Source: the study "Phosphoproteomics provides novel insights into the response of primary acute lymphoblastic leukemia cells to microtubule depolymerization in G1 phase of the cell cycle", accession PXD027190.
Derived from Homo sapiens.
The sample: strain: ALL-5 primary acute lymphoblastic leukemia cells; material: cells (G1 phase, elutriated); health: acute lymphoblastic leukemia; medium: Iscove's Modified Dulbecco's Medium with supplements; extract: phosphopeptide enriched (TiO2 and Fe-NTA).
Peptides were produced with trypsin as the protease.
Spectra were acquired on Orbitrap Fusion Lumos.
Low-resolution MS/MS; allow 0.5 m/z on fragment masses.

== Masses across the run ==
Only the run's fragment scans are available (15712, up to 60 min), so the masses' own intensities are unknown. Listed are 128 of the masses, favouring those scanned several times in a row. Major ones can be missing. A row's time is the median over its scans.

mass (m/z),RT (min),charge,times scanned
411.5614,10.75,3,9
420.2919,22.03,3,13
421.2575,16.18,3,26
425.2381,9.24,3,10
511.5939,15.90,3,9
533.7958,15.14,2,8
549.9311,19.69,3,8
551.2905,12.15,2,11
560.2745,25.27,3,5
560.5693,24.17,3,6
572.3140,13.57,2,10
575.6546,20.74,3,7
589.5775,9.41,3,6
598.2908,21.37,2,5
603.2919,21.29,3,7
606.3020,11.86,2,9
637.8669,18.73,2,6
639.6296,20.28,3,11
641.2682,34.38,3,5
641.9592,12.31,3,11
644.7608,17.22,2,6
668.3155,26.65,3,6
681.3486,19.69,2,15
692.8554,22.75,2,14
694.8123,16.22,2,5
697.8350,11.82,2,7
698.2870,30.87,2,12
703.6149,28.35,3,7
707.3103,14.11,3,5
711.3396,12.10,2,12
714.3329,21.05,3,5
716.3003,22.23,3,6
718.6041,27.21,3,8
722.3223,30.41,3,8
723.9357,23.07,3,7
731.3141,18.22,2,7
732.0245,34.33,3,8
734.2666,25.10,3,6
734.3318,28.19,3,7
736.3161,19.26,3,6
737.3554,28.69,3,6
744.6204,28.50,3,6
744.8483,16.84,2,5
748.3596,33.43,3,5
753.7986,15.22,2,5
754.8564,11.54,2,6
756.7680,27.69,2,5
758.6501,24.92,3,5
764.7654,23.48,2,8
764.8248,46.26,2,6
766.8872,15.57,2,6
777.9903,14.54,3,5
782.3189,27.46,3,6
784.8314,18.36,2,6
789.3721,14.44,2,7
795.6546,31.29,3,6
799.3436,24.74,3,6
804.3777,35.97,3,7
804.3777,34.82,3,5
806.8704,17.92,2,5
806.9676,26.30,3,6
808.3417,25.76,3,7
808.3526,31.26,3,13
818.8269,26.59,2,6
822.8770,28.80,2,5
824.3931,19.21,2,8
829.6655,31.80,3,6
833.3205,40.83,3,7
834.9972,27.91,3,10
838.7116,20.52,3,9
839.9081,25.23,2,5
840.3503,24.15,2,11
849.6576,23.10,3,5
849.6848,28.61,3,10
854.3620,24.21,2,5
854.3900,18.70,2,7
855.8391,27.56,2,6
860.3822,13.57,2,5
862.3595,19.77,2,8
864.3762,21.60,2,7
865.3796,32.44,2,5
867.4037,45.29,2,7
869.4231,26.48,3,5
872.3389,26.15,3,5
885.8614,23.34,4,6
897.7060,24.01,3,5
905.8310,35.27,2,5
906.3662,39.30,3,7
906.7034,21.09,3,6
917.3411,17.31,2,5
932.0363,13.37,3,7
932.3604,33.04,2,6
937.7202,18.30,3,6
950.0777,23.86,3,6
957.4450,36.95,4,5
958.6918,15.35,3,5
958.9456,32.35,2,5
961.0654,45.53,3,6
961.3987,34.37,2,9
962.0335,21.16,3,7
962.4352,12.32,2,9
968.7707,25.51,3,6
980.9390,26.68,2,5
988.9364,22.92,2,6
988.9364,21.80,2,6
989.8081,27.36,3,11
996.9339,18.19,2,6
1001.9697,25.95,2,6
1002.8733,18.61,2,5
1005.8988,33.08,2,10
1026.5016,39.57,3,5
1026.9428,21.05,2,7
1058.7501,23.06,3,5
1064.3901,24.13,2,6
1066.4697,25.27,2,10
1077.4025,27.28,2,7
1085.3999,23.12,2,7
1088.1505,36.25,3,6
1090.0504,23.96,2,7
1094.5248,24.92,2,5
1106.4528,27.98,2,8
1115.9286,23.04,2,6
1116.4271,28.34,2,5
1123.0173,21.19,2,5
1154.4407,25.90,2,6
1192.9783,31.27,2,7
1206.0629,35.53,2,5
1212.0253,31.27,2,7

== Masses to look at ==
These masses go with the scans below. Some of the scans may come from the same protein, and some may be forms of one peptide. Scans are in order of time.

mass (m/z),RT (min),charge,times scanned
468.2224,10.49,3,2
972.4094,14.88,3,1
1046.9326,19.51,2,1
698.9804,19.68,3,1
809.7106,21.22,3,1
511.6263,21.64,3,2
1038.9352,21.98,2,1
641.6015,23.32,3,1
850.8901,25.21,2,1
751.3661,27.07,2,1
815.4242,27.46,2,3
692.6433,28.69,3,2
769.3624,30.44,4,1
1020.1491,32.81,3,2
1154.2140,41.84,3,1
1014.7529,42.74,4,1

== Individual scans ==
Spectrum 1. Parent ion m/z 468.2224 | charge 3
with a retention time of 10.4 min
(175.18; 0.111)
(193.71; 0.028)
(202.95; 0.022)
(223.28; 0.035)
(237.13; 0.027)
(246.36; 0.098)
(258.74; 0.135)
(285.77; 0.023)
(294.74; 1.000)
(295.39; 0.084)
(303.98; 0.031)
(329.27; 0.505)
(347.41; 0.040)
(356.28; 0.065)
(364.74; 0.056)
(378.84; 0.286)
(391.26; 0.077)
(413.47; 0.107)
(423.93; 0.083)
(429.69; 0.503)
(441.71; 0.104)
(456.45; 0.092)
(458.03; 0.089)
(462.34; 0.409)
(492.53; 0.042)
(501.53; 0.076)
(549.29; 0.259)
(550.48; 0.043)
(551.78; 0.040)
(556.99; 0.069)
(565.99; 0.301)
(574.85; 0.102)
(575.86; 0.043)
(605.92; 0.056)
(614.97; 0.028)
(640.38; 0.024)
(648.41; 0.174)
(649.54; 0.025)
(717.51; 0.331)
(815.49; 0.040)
Candidate: (+42.01)-MDETSPLVSPER
Conf.: 0.55
Next best: nothing close
Explained peaks: {"y1": 175.18, "b8(2+)": 458.03, "p-H2O(3+)": 462.34, "b11(2+)": 614.97}

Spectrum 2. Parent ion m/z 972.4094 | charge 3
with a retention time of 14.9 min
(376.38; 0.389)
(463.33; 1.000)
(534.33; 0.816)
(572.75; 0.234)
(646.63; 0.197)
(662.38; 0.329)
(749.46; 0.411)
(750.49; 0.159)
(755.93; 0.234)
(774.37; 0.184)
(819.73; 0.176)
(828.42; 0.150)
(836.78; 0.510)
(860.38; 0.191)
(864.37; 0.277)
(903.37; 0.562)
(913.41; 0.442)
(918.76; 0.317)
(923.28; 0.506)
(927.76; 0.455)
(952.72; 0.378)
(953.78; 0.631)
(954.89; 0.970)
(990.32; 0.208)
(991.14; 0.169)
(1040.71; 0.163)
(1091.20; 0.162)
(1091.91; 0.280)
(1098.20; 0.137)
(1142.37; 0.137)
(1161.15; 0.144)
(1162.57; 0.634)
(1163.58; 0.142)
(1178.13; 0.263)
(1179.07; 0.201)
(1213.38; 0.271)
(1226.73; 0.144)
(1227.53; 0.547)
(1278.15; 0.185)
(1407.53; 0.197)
Candidate: (+229.16)-SQNSQESTADES(+79.97)EDDM(+15.99)SSQASK(+229.16)
Conf.: 0.90
Next best: (+229.16)-SQNSQEST(+79.97)ADESEDDM(+15.99)SSQASK(+229.16) 0.05
The doubt is over which residue is modified.
Explained peaks for the leading candidate: {"y1": 376.38, "y2": 463.33, "y3": 534.33, "y4": 662.38, "y5": 749.46, "y5 M+1": 750.49, "b5": 774.37, "y12(2+)": 819.73, "y13-H3PO4(2+)": 828.42, "y6": 836.78, "b14-H3PO4(2+)": 860.38, "b6": 903.37, "b7": 990.32, "b16(2+)": 1040.71, "b19-H3PO4(2+)": 1142.37, "b9": 1162.57, "b9 M+1": 1163.58, "b20-H3PO4(2+)": 1178.13, "y9": 1213.38}

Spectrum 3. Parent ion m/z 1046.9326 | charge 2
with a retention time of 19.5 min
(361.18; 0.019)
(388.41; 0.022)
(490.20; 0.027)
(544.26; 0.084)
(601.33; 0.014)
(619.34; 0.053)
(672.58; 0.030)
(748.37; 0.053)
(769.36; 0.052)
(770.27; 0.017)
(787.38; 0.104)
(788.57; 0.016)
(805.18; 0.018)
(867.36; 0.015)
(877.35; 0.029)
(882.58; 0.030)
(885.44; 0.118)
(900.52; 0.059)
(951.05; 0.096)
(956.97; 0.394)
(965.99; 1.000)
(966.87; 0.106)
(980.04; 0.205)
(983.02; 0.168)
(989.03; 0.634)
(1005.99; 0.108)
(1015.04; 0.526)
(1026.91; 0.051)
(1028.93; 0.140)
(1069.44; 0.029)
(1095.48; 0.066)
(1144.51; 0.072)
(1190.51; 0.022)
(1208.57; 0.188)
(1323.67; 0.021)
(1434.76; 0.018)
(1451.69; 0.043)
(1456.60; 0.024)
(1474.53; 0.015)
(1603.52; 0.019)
Candidate: (+229.16)-ASSS(+79.97)QDLAM(+15.99)EEEEEGR
Conf.: 0.55
Next best: (+229.16)-ASS(+79.97)SQDLAM(+15.99)EEEEEGR 0.30; (+229.16)-AS(+79.97)SSQDLAM(+15.99)EEEEEGR 0.10
The doubt is over which residue is modified.
Explained peaks for the leading candidate: {"y3": 361.18, "b2": 388.41, "y4": 490.20, "b4-H3PO4": 544.26, "y5-H2O": 601.33, "y5": 619.34, "b5-H3PO4": 672.58, "y6": 748.37, "b6-H3PO4": 787.38, "b6-H3PO4 M+1": 788.57, "b6-H2O": 867.36, "y7": 877.35, "b6": 885.44, "b7-H3PO4": 900.52, "b8": 1069.44, "y9": 1095.48, "y10-H2O": 1190.51, "y10": 1208.57, "y11": 1323.67, "y12": 1451.69, "b11-H2O": 1456.60}

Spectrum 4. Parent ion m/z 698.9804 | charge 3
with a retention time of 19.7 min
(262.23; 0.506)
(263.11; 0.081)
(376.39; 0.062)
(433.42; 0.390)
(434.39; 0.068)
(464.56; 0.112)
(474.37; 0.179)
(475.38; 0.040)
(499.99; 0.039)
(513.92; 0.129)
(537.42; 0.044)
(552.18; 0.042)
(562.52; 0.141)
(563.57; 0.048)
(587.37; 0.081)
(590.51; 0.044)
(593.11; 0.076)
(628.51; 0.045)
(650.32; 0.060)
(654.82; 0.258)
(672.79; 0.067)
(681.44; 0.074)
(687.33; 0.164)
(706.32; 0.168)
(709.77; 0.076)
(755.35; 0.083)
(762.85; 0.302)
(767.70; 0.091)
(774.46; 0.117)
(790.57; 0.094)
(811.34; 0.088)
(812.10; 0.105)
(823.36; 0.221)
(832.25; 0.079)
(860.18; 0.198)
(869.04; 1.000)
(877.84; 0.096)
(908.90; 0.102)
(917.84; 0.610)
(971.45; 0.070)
Candidate: (+229.16)-THS(+79.97)FENVSC(+57.02)HLPDSR
Conf.: 0.70
Next best: (+229.16)-T(+79.97)HSFENVSC(+57.02)HLPDSR 0.30
The doubt is over which residue is modified.
Explained peaks for the leading candidate: {"y2": 262.23, "b6-H3PO4(2+)": 464.56, "y4": 474.37, "y4 M+1": 475.38, "b3-H3PO4": 537.42, "y5": 587.37, "y10(2+)": 593.11, "b10-H3PO4(2+) or y6-H2O": 706.32, "b11-H3PO4(2+)": 762.85, "b11(2+) or b12-H3PO4(2+)": 811.34, "b12(2+)": 860.18, "b13(2+)": 917.84, "y8": 971.45}

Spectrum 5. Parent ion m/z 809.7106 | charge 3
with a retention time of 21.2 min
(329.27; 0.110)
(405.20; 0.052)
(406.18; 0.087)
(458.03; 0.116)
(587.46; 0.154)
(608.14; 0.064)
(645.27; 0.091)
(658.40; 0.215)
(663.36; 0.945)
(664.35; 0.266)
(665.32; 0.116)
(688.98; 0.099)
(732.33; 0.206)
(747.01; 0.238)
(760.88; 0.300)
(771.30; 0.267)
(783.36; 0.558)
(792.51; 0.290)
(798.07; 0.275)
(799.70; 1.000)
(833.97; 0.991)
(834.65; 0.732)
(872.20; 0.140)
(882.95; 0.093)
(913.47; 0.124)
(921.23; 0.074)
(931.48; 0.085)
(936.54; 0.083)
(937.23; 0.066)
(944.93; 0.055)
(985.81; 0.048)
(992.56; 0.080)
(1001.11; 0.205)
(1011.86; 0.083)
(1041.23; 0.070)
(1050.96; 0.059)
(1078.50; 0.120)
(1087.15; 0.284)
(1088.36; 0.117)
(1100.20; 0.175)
Candidate: (+229.16)-VEEAVSSPALGGRDS(+79.97)PC(+57.02)SGSR
Conf.: 0.99
Next best: nothing close
Explained peaks: {"b1": 329.27, "y4": 406.18, "b3": 587.46, "y11(2+)": 608.14, "y6-H2O": 645.27, "b4": 658.40, "y6": 663.36, "y6 M+1": 664.35, "y7-H3PO4": 732.33, "y15-H2O(2+)": 783.36, "y15(2+)": 792.51, "b14(2+)": 799.70, "b15-H3PO4(2+)": 833.97, "y18-H3PO4(2+)": 872.20, "b15(2+) or b16-H3PO4(2+)": 882.95, "b7-H2O": 913.47, "y18(2+)": 921.23, "b7 or b16(2+)": 931.48, "y19-H3PO4(2+)": 936.54, "y19(2+)": 985.81, "y20-H3PO4(2+)": 1001.11, "b17(2+)": 1011.86, "b20-H3PO4(2+)": 1078.50}

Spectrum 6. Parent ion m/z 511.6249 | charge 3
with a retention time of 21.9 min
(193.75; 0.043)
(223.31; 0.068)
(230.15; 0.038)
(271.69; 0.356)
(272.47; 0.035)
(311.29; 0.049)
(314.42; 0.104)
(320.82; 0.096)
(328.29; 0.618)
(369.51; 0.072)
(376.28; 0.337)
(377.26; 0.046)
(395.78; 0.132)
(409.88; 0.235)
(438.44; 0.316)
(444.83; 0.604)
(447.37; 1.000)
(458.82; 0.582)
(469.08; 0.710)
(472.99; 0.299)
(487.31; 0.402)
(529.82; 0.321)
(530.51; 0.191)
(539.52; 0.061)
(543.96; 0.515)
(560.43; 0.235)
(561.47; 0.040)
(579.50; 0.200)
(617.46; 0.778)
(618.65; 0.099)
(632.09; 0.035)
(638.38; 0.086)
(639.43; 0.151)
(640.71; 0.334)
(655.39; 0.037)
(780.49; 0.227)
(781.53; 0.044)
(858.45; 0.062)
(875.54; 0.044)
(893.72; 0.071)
Candidate: (+229.16)-RS(+79.97)SLYGIAK(+229.16)
Conf.: 0.65
Next best: (+229.16)-RSS(+79.97)LYGIAK(+229.16) 0.30
The doubt is over which residue is modified.
Explained peaks for the leading candidate: {"b1(2+)": 193.75, "b3-H3PO4(2+)": 271.69, "b3(2+)": 320.82, "b4-H3PO4(2+)": 328.29, "y1": 376.28, "b5-H3PO4(2+)": 409.88, "b6-H3PO4(2+)": 438.44, "y2": 447.37, "b5(2+)": 458.82, "b6(2+)": 487.31, "b8-H3PO4(2+)": 530.51, "b7(2+)": 543.96, "y3": 560.43, "y3 M+1": 561.47, "b8(2+)": 579.50, "y4": 617.46, "y4 M+1": 618.65, "b4-H3PO4": 655.39, "y5": 780.49, "y5 M+1": 781.53, "b6-H3PO4": 875.54, "y6": 893.72}

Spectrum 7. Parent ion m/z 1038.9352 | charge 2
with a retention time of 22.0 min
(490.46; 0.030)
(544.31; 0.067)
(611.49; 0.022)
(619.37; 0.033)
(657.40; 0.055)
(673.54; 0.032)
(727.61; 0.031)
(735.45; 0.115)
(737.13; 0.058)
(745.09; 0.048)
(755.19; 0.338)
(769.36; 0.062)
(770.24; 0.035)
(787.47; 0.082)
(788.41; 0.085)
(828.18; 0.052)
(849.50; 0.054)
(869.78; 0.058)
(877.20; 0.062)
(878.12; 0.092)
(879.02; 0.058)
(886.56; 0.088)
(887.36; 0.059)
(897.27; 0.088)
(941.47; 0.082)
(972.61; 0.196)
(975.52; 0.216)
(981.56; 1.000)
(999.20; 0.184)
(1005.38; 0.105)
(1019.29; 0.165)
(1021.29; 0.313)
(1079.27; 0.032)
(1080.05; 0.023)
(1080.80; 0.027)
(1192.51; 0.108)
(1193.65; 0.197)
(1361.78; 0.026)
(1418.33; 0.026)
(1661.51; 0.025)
Candidate: (+229.16)-ASSS(+79.97)QDLAMEEEEEGR
Conf.: 0.35
Next best: (+229.16)-ASS(+79.97)SQDLAMEEEEEGR 0.30; (+229.16)-AS(+79.97)SSQDLAMEEEEEGR 0.25
The doubt is over which residue is modified.
Explained peaks for the leading candidate: {"y4": 490.46, "b4-H3PO4": 544.31, "y5": 619.37, "b6-H3PO4": 787.47, "y7": 877.20, "b7-NH3": 981.56, "y9": 1079.27, "y10": 1192.51}

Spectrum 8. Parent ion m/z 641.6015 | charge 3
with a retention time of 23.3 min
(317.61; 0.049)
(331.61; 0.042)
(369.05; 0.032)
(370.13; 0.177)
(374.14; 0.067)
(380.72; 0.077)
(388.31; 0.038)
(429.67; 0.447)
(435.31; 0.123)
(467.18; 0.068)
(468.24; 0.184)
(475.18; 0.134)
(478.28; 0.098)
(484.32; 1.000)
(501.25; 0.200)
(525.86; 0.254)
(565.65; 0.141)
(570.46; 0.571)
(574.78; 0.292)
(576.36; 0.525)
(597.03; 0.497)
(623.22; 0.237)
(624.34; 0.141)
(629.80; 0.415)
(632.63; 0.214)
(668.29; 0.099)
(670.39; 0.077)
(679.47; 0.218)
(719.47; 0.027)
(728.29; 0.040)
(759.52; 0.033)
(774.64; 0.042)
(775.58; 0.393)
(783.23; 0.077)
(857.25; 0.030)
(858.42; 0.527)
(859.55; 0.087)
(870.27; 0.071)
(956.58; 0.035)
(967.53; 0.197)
Candidate: (+229.16)-GT(+79.97)PPLT(+79.97)PSDS(+79.97)PQTR
Conf.: 0.90
Next best: nothing close
Explained peaks: {"y8-H3PO4(2+)": 435.31, "b2": 468.24, "b7-H3PO4(2+)": 478.28, "y8(2+)": 484.32, "y4": 501.25, "y9-H3PO4(2+)": 525.86, "y5-H3PO4": 570.46, "y9(2+)": 574.78, "y5": 668.29, "y12-H3PO4(2+)": 679.47, "y12-H2O(2+)": 719.47, "y12(2+)": 728.29, "b5 or b12-H3PO4(2+)": 775.58, "y6": 783.23, "b6-H3PO4": 858.42, "b6-H3PO4 M+1": 859.55, "y7": 870.27, "b6": 956.58, "y8": 967.53}

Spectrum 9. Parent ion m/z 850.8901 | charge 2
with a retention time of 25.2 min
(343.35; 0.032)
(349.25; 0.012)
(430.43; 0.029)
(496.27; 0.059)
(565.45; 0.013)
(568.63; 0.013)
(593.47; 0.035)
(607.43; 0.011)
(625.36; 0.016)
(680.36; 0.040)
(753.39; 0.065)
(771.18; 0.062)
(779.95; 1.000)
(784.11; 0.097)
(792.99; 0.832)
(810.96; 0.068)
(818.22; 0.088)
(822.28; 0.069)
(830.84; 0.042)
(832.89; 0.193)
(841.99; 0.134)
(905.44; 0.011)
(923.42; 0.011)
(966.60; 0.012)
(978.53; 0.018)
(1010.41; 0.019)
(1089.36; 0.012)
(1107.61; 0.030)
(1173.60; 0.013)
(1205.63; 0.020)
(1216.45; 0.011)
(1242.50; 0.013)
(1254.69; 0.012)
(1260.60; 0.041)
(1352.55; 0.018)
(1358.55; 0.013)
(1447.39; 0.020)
Candidate: (+229.16)-LSYSTS(+79.97)QEFSSR
Conf.: 0.80
Next best: (+229.16)-LSYST(+79.97)SQEFSSR 0.15
The doubt is over which residue is modified.
Explained peaks for the leading candidate: {"b1": 343.35, "y3": 349.25, "b2": 430.43, "y4": 496.27, "b3": 593.47, "y5": 625.36, "b4": 680.36, "y7-H3PO4": 822.28, "p-H2O(2+)": 841.99, "y8-H3PO4": 923.42, "b7-H3PO4": 978.53, "y9-H3PO4": 1010.41, "b8-H3PO4": 1107.61, "y10-H3PO4": 1173.60, "b9-H3PO4": 1254.69, "y11-H3PO4": 1260.60}

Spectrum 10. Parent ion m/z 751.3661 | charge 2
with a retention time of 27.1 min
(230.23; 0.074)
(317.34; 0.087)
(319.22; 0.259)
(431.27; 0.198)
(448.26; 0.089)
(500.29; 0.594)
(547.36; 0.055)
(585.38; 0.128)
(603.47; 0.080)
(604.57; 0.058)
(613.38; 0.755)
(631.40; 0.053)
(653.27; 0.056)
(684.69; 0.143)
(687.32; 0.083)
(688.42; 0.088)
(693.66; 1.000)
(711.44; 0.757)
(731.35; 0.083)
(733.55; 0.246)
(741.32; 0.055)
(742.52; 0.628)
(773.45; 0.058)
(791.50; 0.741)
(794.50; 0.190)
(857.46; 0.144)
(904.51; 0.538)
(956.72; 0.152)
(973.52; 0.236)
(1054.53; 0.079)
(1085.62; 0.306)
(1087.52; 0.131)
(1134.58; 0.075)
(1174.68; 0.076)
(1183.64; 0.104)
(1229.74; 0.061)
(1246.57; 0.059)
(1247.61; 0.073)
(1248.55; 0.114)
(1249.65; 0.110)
Candidate: (+229.16)-SNS(+79.97)LPFVEGSR
Conf.: 0.98
Next best: nothing close
Explained peaks: {"b1": 317.34, "y3": 319.22, "b2": 431.27, "y4": 448.26, "b3-H3PO4": 500.29, "y5": 547.36, "b4-H3PO4": 613.38, "b4": 711.44, "p-H2O(2+)": 742.52, "y7-H2O": 773.45, "y7": 791.50, "b6-H3PO4": 857.46, "y8": 904.51, "b7-H3PO4": 956.72, "y9-H3PO4": 973.52, "b8-H3PO4": 1085.62, "y10-H3PO4": 1087.52, "b8": 1183.64, "b10-H3PO4": 1229.74}

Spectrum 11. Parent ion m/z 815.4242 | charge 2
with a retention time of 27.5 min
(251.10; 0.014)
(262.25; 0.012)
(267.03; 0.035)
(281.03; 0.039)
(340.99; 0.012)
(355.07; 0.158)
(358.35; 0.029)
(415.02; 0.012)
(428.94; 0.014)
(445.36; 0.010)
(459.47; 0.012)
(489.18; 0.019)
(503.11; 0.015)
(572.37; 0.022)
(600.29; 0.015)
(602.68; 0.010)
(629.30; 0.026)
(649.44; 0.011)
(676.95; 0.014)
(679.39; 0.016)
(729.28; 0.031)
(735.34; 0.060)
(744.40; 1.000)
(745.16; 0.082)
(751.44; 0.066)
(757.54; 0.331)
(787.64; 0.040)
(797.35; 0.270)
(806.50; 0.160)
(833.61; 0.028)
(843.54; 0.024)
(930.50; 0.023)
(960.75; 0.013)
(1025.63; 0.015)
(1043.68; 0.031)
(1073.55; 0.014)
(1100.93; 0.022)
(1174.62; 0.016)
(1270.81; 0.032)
Candidate: (+229.16)-QTLGTLSLGTS(+79.97)SR
Conf.: 0.70
Next best: (+229.16)-QTLGTLSLGTSS(+79.97)R 0.10; (+229.16)-QTLGTLSLGT(+79.97)SSR 0.10
The doubt is over which residue is modified.
Explained peaks for the leading candidate: {"b1": 358.35, "y5-H3PO4": 489.18, "b3": 572.37, "b4": 629.30, "p-H2O(2+)": 806.50, "b6": 843.54, "b7": 930.50, "b8": 1043.68, "y11-H3PO4": 1073.55, "b9": 1100.93, "y12-H3PO4": 1174.62, "b11-H3PO4": 1270.81}

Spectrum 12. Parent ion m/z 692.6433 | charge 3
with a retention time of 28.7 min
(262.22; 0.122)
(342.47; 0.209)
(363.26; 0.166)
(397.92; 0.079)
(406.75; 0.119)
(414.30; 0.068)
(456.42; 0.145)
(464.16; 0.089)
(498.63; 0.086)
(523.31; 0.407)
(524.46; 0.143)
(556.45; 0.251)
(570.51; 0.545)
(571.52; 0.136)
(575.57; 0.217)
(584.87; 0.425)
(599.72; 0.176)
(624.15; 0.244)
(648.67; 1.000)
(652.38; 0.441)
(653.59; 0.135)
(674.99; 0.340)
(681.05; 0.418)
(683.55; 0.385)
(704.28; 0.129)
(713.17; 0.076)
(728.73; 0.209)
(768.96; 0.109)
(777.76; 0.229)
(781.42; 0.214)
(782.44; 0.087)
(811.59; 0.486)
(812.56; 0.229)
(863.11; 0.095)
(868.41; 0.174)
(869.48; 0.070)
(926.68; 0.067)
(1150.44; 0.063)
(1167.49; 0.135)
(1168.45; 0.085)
Candidate: (+229.16)-LLNLQDS(+79.97)DSEEC(+57.02)TSR
Conf.: 0.90
Next best: (+229.16)-LLNLQDSDS(+79.97)EEC(+57.02)TSR 0.10
The doubt is over which residue is modified.
Explained peaks for the leading candidate: {"y2": 262.22, "b4(2+)": 342.47, "y3": 363.26, "b2": 456.42, "b7-H3PO4(2+)": 498.63, "y4": 523.31, "y4 M+1": 524.46, "b3": 570.51, "b3 M+1": 571.52, "y9(2+)": 575.57, "b9-H3PO4(2+)": 599.72, "b9(2+)": 648.67, "y5": 652.38, "b4": 683.55, "b10(2+)": 713.17, "b11-H3PO4(2+)": 728.73, "b11(2+)": 777.76, "y6": 781.42, "y6 M+1": 782.44, "b5": 811.59, "b5 M+1": 812.56, "y7": 868.41, "y7 M+1": 869.48, "b6": 926.68, "y9": 1150.44, "y10-H3PO4": 1167.49, "y10-H3PO4 M+1": 1168.45}

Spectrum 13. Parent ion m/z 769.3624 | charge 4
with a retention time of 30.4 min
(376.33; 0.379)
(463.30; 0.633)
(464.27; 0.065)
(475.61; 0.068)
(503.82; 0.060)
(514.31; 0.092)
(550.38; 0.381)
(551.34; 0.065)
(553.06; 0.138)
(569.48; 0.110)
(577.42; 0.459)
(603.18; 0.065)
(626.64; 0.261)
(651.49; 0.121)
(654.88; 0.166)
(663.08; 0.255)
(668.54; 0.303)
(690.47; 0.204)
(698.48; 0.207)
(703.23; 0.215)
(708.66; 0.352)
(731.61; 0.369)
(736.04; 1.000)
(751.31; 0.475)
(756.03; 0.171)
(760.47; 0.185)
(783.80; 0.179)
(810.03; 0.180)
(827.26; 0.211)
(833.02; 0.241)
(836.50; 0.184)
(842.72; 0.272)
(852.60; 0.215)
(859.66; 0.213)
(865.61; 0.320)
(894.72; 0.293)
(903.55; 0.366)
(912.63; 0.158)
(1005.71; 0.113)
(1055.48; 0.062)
Candidate: (+229.16)-ILLVDS(+79.97)PGM(+15.99)GNADDEQQEEGTSSK(+229.16)
Conf.: 0.90
Next best: nothing close
Explained peaks: {"y1": 376.33, "y2": 463.30, "y2 M+1": 464.27, "b8-H3PO4(2+)": 503.82, "y3": 550.38, "y3 M+1": 551.34, "b8(2+)": 553.06, "b3": 569.48, "y4": 651.49, "b10(2+)": 654.88, "b4": 668.54, "y5-H2O": 690.47, "b12-H3PO4(2+)": 698.48, "b13-H3PO4(2+)": 756.03, "y13(2+)": 827.26, "b6-H3PO4": 852.60, "y15(2+)": 912.63}

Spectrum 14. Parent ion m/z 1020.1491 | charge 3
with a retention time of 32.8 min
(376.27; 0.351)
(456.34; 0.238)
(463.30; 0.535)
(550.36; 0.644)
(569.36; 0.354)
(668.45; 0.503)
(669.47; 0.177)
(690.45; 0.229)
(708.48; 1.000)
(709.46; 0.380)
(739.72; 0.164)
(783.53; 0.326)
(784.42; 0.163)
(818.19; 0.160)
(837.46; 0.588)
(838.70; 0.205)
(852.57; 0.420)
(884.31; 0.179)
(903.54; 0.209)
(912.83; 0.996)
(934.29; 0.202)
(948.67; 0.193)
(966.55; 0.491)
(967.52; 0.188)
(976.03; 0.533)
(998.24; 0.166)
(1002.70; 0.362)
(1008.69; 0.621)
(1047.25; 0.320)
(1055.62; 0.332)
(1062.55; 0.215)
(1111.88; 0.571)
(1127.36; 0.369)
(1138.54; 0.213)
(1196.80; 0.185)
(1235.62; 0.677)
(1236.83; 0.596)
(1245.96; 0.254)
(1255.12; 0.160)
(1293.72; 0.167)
Compared with scan 13, this peptide measures about 16.00 Da lighter. The peaks in common include that scan's b3, b4, y1, y2, y3 and y15(2+).
Candidate: (+229.16)-ILLVDS(+79.97)PGMGNADDEQQEEGTSSK(+229.16)
Conf.: 0.99
Next best: nothing close
Explained peaks: {"y1": 376.27, "b2": 456.34, "y2": 463.30, "y3": 550.36, "b3": 569.36, "b4": 668.45, "b4 M+1": 669.47, "b12-H3PO4(2+) or y5-H2O": 690.45, "y5": 708.48, "y5 M+1": 709.46, "b12(2+)": 739.72, "b5": 783.53, "b5 M+1": 784.42, "y6": 837.46, "b6-H3PO4": 852.57, "y14(2+)": 884.31, "y15-H2O(2+)": 903.54, "y15(2+)": 912.83, "b16-H3PO4(2+)": 934.29, "y7": 966.55, "y7 M+1": 967.52, "b17-H3PO4(2+)": 998.24, "b17(2+)": 1047.25, "b18-H3PO4(2+)": 1062.55, "b18(2+)": 1111.88, "y19(2+)": 1138.54, "y21-H3PO4(2+)": 1196.80, "b9": 1235.62, "y21(2+) or b21-H2O(2+)": 1245.96, "b21(2+)": 1255.12}

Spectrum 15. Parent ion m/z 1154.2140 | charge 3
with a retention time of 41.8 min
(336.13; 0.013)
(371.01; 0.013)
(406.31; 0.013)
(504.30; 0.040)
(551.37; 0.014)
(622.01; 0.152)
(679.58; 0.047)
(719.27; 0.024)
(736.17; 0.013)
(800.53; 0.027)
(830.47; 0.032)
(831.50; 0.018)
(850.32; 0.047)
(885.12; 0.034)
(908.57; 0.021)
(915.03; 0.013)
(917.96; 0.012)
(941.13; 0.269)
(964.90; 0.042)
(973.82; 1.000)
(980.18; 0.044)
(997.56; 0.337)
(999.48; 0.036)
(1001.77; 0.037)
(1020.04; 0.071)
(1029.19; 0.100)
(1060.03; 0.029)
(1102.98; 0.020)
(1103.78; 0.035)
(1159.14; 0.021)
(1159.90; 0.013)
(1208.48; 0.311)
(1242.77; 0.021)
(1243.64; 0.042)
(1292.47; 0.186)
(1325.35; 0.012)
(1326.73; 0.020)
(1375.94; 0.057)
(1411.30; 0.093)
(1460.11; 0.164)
Candidate: not identified

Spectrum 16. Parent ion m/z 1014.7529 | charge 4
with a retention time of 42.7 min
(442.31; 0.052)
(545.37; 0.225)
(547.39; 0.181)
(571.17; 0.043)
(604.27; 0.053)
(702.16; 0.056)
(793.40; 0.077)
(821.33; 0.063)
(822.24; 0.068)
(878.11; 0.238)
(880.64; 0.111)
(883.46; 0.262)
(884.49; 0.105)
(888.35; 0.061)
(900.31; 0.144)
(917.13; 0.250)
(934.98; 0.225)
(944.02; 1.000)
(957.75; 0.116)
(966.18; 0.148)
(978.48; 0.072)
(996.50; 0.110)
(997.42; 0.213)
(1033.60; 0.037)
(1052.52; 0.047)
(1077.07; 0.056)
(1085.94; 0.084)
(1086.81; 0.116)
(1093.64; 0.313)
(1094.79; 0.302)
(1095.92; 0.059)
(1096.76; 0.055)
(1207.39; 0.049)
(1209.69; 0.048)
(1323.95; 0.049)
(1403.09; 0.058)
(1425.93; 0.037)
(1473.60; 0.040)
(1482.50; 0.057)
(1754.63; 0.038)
Candidate: (+229.16)-VSEPGTSSQQS(+79.97)DEILSESPSPSDPVLPLPALIQEGR
Conf.: 0.20
Next best: (+229.16)-VSEPGTS(+79.97)SQQSDEILSESPSPSDPVLPLPALIQEGR 0.20; (+229.16)-VSEPGTSS(+79.97)QQSDEILSESPSPSDPVLPLPALIQEGR 0.20; (+229.16)-VSEPGTSSQQSDEILSESPS(+79.97)PSDPVLPLPALIQEGR 0.10
The doubt is over which residue is modified.
Explained peaks for the leading candidate: {"y8(2+)": 442.31, "b3": 545.37, "y10(2+)": 547.39, "y13(2+)": 702.16, "b13(2+)": 821.33, "b14(2+)": 878.11, "y8": 883.46, "y8 M+1": 884.49, "y18(2+)": 944.02, "y9": 996.50, "b18-H2O(2+)": 1077.07, "b18(2+) or b19-H3PO4(2+)": 1085.94, "y21-NH3(2+)": 1086.81, "y10": 1093.64, "b25(2+)": 1425.93, "b14": 1754.63}

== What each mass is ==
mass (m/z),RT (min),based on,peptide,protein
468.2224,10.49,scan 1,(+42.01)-MDETSPLVSPER (uncertain),"PI4K2A, if the peptide is right"
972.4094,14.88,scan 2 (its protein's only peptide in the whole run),(+229.16)-SQNSQESTADES(+79.97)EDDM(+15.99)SSQASK(+229.16) (site uncertain),FANCD2 (rests on one peptide)
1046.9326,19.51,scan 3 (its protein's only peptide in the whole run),(+229.16)-ASSS(+79.97)QDLAM(+15.99)EEEEEGR (site uncertain),PER1 (rests on one peptide)
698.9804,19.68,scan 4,(+229.16)-THS(+79.97)FENVSC(+57.02)HLPDSR (site uncertain),DENND4C
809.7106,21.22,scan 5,(+229.16)-VEEAVSSPALGGRDS(+79.97)PC(+57.02)SGSR,ZNF831
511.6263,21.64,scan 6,(+229.16)-RS(+79.97)SLYGIAK(+229.16) (site uncertain),DENND4C
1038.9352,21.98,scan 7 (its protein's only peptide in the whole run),(+229.16)-ASSS(+79.97)QDLAMEEEEEGR (site uncertain),PER1 (rests on one peptide)
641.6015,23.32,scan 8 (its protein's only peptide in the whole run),(+229.16)-GT(+79.97)PPLT(+79.97)PSDS(+79.97)PQTR,ZCCHC8 (rests on one peptide)
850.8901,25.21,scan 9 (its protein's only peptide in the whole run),(+229.16)-LSYSTS(+79.97)QEFSSR (site uncertain),FAM171A1 (rests on one peptide)
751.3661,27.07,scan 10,(+229.16)-SNS(+79.97)LPFVEGSR,ZNF831
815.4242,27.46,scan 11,(+229.16)-QTLGTLSLGTS(+79.97)SR (site uncertain),ZNF831
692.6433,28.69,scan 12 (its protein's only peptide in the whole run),(+229.16)-LLNLQDS(+79.97)DSEEC(+57.02)TSR (site uncertain),EPC2 (rests on one peptide)
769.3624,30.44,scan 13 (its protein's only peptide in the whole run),(+229.16)-ILLVDS(+79.97)PGM(+15.99)GNADDEQQEEGTSSK(+229.16),GTF3C4 (rests on one peptide)
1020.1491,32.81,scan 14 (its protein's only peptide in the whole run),(+229.16)-ILLVDS(+79.97)PGMGNADDEQQEEGTSSK(+229.16),GTF3C4 (rests on one peptide)
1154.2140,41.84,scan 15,unassigned,-
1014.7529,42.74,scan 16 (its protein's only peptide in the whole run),(+229.16)-VSEPGTSSQQS(+79.97)DEILSESPSPSDPVLPLPALIQEGR (only a guess),"SP110, if the peptide is right (rests on one peptide)"

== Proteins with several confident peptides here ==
- Scans 4 and 6: 2 peptides of DENN domain-containing protein 4C (DENND4C, Q5VZ89). These scans cover residues 1097-1111 and 1182-1190 of its 1909 residues.
- Scans 5, 10 and 11: 3 peptides of Zinc finger protein 831 (ZNF831, Q5JPB2). These scans cover residues 504-514, 725-745 and 1373-1385 of its 1677 residues.